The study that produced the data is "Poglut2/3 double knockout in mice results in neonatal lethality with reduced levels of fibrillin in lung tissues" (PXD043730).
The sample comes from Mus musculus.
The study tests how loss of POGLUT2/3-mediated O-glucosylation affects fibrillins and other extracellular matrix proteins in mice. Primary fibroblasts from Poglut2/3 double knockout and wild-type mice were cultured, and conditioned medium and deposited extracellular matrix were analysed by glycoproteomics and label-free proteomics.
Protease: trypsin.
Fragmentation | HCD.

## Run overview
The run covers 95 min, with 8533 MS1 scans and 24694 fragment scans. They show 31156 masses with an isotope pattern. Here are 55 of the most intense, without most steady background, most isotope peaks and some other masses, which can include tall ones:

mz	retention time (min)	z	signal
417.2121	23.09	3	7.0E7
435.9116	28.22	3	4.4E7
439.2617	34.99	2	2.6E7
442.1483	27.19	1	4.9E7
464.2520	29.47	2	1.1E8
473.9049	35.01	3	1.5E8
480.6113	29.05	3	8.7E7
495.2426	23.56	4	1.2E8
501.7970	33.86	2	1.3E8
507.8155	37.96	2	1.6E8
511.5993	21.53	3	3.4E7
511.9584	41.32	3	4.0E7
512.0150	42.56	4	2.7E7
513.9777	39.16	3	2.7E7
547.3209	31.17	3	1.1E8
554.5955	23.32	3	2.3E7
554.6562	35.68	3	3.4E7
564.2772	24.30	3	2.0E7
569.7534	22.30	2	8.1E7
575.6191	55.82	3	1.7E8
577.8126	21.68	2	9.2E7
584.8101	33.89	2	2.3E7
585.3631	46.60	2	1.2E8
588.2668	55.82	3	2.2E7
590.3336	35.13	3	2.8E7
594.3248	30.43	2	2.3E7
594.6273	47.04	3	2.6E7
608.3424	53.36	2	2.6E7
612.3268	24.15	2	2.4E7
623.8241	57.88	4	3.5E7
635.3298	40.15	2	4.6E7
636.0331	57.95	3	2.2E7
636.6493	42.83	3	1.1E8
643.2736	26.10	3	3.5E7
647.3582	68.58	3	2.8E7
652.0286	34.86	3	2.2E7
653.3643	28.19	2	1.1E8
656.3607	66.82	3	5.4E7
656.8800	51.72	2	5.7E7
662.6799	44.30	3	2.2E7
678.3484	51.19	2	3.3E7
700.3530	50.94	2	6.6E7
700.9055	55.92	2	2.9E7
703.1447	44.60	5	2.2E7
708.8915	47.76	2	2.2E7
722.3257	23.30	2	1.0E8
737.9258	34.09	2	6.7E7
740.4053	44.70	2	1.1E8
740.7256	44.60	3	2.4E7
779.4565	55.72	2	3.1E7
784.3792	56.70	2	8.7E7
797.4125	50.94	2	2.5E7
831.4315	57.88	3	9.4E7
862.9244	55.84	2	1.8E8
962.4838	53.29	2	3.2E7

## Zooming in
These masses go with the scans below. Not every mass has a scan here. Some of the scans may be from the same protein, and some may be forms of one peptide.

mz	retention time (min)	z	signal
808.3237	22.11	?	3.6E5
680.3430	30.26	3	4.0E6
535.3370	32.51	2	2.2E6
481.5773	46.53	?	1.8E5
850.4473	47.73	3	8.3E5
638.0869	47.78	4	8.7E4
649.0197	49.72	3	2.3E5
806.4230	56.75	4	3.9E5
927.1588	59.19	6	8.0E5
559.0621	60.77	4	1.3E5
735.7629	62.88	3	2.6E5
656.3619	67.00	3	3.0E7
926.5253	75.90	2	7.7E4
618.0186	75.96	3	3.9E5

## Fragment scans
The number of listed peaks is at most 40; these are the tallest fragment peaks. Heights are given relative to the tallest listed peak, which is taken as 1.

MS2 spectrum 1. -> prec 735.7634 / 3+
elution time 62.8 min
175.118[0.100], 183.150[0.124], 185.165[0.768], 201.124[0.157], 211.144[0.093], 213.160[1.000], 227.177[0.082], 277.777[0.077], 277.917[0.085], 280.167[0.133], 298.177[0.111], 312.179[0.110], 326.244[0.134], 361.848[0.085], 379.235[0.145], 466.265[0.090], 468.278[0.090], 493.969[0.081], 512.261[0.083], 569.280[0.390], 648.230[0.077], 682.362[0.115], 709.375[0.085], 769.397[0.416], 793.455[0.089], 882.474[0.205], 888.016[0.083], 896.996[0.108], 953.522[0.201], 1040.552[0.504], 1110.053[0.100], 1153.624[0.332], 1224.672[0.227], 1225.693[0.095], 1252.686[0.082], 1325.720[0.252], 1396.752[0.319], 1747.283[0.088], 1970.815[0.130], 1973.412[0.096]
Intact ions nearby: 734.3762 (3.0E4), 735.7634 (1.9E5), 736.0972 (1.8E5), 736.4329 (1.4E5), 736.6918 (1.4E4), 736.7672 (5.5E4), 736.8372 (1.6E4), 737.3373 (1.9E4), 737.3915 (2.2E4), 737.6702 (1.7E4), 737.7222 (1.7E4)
Rank 1: VLLSPLSVATALSALSLGAEHR, very high
Peak assignments:
- y1, 175.118
- y2, 312.179
- y4, 512.261
- y5, 569.280
- y6, 682.362
- y7, 769.397
- y8, 882.474
- y9, 953.522
- y10, 1040.552
- y11, 1153.624
- y12, 1224.672
- y13, 1325.720
- y14, 1396.752
- y18(2+), 896.996
- b2, 213.160
- b3, 326.244
- a2, 185.165
- int. PL-28, 183.150
- int. LS, 201.124
- int. PL, 211.144
- int. LL, 227.177
- int. LSP-18, 280.167
- int. LSP, 298.177

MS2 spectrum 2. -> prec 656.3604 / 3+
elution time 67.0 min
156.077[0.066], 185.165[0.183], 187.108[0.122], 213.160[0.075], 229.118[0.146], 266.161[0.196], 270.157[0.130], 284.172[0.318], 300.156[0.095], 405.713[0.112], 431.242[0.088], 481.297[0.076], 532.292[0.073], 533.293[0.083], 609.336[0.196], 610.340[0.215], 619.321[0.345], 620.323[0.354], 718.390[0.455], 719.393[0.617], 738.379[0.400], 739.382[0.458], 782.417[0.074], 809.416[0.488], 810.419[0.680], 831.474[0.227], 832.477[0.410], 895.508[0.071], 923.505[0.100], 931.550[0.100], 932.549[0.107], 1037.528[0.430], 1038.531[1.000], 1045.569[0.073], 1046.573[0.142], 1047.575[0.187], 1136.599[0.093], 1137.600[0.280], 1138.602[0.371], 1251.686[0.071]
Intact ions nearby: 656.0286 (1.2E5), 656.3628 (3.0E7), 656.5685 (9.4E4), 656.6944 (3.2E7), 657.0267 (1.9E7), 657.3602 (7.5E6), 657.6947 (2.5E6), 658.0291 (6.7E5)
Rank 1: [Acetyl]-ARPLEEALDVIVSTFHK, very high
Peak assignments:
- y2, 284.172
- y3, 431.242
- y4, 532.292
- y5, 619.321
- y6, 718.390
- y7, 831.474
- y9, 1045.569
- b2, 270.157
- b5, 609.336
- b6, 738.379
- b7, 809.416
- b9, 1037.528
- b10, 1136.599
- y2-18, 266.161
- int. ALD, 300.156

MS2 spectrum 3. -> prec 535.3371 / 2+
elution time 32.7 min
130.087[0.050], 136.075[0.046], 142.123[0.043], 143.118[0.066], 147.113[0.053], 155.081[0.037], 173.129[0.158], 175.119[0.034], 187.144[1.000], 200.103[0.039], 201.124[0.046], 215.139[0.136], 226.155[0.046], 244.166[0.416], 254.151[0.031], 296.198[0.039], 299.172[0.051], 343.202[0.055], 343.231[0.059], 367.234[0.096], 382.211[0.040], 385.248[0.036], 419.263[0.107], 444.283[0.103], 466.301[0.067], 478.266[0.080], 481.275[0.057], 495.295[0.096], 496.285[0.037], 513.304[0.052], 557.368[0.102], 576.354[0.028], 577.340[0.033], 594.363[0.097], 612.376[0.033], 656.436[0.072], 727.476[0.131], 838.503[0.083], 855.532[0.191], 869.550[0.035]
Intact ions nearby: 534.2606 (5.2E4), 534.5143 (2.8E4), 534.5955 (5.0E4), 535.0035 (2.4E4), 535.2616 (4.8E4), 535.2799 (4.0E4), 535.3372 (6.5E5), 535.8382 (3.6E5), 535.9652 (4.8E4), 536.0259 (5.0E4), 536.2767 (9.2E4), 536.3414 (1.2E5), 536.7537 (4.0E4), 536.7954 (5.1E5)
Rank 1: TIQAVLTVPK, very high
Peak assignments:
- y1, 147.113
- y2, 244.166
- y3, 343.231
- y4, 444.283
- y5, 557.368
- y6, 656.436
- y7, 727.476
- y8, 855.532
- b2, 215.139
- b3, 343.202
- b5, 513.304
- y1-17, 130.087
- y2-18, 226.155
- y8-17, 838.503
- y8-18(2+), 419.263
- b5-18, 495.295
- a2, 187.144
- int. TV-28, 173.129
- int. QA, 200.103
- int. TV, 201.124
- int. QAV, 299.172
- int. AVLT, 385.248

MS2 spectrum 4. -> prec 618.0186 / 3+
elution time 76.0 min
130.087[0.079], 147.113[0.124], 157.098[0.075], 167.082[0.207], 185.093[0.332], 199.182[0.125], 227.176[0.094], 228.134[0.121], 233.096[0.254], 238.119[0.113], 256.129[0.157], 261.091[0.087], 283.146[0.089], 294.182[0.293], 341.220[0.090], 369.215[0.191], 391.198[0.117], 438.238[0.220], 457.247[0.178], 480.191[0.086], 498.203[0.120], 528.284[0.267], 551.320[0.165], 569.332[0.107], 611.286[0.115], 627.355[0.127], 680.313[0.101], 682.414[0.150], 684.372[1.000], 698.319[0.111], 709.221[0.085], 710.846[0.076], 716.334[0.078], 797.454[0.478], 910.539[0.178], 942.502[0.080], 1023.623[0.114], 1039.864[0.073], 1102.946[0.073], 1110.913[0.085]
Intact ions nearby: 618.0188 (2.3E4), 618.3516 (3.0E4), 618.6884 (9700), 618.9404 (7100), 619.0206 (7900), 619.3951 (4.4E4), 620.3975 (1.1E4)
Rank 1: EMPSALSILLLGVAYFK, very high
Peak assignments:
- y1, 147.113
- y2, 294.182
- y3, 457.247
- y4, 528.284
- y5, 627.355
- y6, 684.372
- y7, 797.454
- y8, 910.539
- y9, 1023.623
- b2, 261.091
- b7, 716.334
- b9, 942.502
- y1-17, 130.087
- y4-17(2+), 256.129
- b5-18, 498.203
- b6-18, 611.286
- b7-18, 698.319
- a2, 233.096
- int. GV, 157.098
- int. PS-18, 167.082
- int. PS, 185.093
- int. IL-28, 199.182
- int. IL, 227.176
- int. GVA, 228.134
- int. LGVA, 341.220
- int. PSAL, 369.215
- int. GVAY, 391.198
- int. PSALSI, 569.332

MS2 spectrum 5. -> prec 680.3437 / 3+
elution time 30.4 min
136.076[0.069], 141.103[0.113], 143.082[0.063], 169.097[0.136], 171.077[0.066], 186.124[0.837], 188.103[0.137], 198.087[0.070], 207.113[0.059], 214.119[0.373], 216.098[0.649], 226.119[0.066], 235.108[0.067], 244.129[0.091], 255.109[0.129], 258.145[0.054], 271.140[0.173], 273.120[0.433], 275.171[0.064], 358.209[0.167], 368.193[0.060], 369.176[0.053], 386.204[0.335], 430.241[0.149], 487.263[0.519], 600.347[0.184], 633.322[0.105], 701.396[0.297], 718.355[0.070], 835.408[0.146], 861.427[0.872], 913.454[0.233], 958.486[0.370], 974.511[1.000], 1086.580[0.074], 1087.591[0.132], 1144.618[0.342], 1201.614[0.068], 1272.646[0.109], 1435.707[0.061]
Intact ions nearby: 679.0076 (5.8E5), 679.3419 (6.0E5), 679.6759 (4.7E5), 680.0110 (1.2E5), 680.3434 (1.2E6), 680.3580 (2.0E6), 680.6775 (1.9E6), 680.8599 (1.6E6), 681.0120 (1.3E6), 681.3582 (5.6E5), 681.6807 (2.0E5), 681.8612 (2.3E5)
Rank 1: GVFSTC[Carbamidomethyl]KGDLLEVTDGNVK, low
Peak assignments:
- y6, 633.322
- y8, 861.427
- y9, 974.511
- y10, 1087.591
- int. GNV, 271.140

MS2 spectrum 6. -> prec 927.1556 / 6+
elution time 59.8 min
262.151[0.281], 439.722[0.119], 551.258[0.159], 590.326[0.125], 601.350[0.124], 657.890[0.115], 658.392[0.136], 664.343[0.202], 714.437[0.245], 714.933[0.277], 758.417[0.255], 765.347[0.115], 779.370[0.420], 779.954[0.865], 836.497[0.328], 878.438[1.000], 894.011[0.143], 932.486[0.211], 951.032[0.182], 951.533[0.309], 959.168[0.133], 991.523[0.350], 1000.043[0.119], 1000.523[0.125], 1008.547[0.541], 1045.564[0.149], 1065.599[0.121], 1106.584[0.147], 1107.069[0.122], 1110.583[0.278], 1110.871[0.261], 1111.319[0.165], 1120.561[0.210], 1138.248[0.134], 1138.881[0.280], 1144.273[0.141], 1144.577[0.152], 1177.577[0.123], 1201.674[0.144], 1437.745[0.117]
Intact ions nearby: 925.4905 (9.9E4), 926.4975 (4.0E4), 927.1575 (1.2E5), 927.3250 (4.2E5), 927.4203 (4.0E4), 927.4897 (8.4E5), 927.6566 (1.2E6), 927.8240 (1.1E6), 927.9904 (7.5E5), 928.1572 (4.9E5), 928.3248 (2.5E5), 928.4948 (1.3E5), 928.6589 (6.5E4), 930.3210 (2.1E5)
Rank 1: unassigned

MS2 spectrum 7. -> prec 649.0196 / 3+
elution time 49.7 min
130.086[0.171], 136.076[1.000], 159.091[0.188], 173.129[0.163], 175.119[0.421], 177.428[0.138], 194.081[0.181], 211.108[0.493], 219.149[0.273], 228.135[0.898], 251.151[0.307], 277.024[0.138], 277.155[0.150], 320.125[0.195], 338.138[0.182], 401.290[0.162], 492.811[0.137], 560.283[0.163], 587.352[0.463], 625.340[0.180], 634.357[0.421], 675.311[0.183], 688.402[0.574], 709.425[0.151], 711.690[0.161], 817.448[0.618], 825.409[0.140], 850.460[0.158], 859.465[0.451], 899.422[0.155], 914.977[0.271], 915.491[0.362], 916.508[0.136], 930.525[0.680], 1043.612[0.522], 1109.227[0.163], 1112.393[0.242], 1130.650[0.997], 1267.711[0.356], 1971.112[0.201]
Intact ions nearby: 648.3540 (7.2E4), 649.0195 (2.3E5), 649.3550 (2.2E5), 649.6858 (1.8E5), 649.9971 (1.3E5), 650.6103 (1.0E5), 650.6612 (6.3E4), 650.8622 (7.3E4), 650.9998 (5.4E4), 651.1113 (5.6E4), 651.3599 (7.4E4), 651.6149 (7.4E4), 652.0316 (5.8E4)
Rank 1: VQSSYLHSLLETGELLR, very high
Peak assignments:
- y1, 175.119
- y3, 401.290
- y5, 587.352
- y6, 688.402
- y7, 817.448
- y8, 930.525
- y9, 1043.612
- y10, 1130.650
- y11, 1267.711
- y11(2+), 634.357
- y15(2+), 859.465
- b2, 228.135
- y15-18(2+), 850.460
- y16-17(2+), 914.977
- b2-17, 211.108
- int. LH, 251.151
- int. YL, 277.155
- int. SSY-18, 320.125
- int. SSY, 338.138
- imm(Y), 136.076

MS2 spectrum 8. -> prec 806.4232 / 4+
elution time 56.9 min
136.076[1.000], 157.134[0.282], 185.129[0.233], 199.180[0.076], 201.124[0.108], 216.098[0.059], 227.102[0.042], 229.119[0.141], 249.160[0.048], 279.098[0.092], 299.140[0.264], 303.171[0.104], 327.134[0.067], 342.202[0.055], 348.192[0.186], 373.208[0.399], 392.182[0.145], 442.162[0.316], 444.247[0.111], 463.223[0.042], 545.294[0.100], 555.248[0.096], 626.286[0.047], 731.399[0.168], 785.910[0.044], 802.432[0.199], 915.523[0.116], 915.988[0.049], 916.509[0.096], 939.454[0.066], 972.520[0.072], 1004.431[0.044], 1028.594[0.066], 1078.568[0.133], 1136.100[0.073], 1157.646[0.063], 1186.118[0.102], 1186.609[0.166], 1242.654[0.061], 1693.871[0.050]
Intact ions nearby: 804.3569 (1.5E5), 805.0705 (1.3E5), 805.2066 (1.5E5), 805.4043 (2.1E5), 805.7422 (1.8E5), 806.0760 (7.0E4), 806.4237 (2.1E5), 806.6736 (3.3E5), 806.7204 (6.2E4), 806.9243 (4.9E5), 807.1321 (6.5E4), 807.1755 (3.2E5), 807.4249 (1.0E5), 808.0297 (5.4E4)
Rank 1: ALYYDLITNPDIHSTYK[Carbamidomethyl]ELLASVTAPEK, low; else ALYYDLITNPDIH[Carbamidomethyl]STYKELLASVTAPEK, very low
Peak assignments (top candidate):
- y3, 373.208
- y4, 444.247
- y5, 545.294
- y7, 731.399
- y8, 802.432
- y9, 915.523
- y10, 1028.594
- y11, 1157.646
- y16(2+), 915.988
- y17(2+), 972.520
- y19(2+), 1078.568
- y21(2+), 1186.118
- y22(2+), 1242.654
- b2, 185.129
- b3, 348.192
- b5, 626.286
- a2, 157.134
- int. VT, 201.124
- int. TN, 216.098
- int. PE, 227.102
- int. DL, 229.119
- int. YD, 279.098
- int. YY-28, 299.140
- int. YY, 327.134
- int. DLI, 342.202
- int. YDL, 392.182
- int. YYD, 442.162
- int. LYYD, 555.248
- imm(Y), 136.076

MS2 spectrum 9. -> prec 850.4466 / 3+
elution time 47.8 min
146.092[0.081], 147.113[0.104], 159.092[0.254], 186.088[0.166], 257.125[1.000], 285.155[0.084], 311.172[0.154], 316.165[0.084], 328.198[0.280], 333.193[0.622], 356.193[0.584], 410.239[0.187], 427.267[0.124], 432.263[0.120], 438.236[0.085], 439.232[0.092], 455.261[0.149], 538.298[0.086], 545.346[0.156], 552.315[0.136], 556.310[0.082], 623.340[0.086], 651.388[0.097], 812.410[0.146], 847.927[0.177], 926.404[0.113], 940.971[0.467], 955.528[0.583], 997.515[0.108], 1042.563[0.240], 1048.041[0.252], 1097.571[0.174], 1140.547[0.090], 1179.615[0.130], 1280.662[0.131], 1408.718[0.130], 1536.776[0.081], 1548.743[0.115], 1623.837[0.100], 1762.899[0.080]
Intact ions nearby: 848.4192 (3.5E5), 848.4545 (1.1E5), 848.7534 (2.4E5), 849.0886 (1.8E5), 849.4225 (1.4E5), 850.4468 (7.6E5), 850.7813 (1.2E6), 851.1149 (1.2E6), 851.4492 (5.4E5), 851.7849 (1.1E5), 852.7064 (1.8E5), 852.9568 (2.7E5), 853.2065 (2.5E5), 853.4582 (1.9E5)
Rank 1: AGQVVTIWASGAGATHSPPTDLVWK, very high
Peak assignments:
- y1, 147.113
- y2, 333.193
- y3, 432.263
- y4, 545.346
- y8, 955.528
- y9, 1042.563
- y10, 1179.615
- y11, 1280.662
- y13, 1408.718
- y15, 1536.776
- y16, 1623.837
- y16(2+), 812.410
- y17(2+), 847.927
- y18(2+), 940.971
- y19(2+), 997.515
- y20(2+), 1048.041
- y21(2+), 1097.571
- b3, 257.125
- b4, 356.193
- b5, 455.261
- b6, 556.310
- y2-17, 316.165
- b5-17, 438.236
- b6-18, 538.298
- b7-18, 651.388
- a4, 328.198
- a5, 427.267
- int. GQ, 186.088
- int. GQV, 285.155
- int. PPTDLV, 623.340
- imm(W), 159.092

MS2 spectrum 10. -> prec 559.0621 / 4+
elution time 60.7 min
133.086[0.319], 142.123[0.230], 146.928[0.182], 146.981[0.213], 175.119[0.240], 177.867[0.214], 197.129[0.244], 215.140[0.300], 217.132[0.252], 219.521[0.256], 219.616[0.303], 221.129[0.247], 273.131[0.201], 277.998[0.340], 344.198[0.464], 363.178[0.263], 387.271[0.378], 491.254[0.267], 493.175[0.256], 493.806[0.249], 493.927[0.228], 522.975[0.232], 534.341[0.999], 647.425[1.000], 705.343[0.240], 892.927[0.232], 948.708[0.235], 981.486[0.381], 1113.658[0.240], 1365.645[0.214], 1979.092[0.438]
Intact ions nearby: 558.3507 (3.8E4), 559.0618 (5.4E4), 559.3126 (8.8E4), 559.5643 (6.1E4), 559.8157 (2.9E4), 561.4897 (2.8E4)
Rank 1: LTFPLDYHLNQPFLFVLR, moderate; else LTFPLDYHLNQPFIFVLR, very low
Peak assignments (top candidate):
- y1, 175.119
- y3, 387.271
- y4, 534.341
- y5, 647.425
- b2, 215.140
- b2-18, 197.129
- b3-18, 344.198

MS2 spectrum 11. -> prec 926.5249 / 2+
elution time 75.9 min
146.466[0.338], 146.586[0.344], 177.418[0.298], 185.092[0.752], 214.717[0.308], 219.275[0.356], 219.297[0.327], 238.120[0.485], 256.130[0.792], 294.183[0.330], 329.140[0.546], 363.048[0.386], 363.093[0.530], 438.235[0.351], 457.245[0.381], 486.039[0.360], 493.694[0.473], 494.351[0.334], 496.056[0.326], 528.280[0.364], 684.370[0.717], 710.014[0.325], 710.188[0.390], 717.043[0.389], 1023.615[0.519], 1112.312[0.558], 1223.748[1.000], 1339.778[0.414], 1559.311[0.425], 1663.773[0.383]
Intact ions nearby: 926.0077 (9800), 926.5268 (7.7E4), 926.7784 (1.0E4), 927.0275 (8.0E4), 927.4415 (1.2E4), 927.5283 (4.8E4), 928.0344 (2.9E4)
Same neutral mass as scan 4, at another charge and at about the same time. The peaks in common include that scan's y2, y3, y4, y6 and y9.
Rank 1: EMPSALSILLLGVAYFK, high
Peak assignments:
- y2, 294.183
- y3, 457.245
- y4, 528.280
- y6, 684.370
- y9, 1023.615
- y11, 1223.748
- int. PSA-18, 238.120
- int. PSA, 256.130

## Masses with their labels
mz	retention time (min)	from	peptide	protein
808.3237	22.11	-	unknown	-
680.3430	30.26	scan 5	GVFSTC[Carbamidomethyl]KGDLLEVTDGNVK (uncertain)	Naa25, if the peptide is right
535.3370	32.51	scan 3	TIQAVLTVPK	Serpinf1
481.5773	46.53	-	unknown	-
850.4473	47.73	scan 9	AGQVVTIWASGAGATHSPPTDLVWK	Lmna
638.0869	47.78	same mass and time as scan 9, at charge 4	AGQVVTIWASGAGATHSPPTDLVWK	Lmna
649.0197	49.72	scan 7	VQSSYLHSLLETGELLR	Naa25
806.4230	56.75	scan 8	ALYYDLITNPDIHSTYK[Carbamidomethyl]ELLASVTAPEK (only a guess)	Serpinf1, if the peptide is right
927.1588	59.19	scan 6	unknown	-
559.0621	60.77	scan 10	LTFPLDYHLNQPFLFVLR (I or L uncertain)	Serpinf1
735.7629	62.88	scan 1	VLLSPLSVATALSALSLGAEHR	Serpinf1
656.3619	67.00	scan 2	[Acetyl]-ARPLEEALDVIVSTFHK	S100a4
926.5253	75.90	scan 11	EMPSALSILLLGVAYFK	Serpinf1
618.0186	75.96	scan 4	EMPSALSILLLGVAYFK	Serpinf1

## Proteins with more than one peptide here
- Scans 1, 3, 4, 10 and 11: 4 peptides of Pigment epithelium-derived factor (Serpinf1, P97298). These scans cover residues 77-98, 197-213, 306-315 and 381-398 of its 417 residues. Scan 8 may belong here too.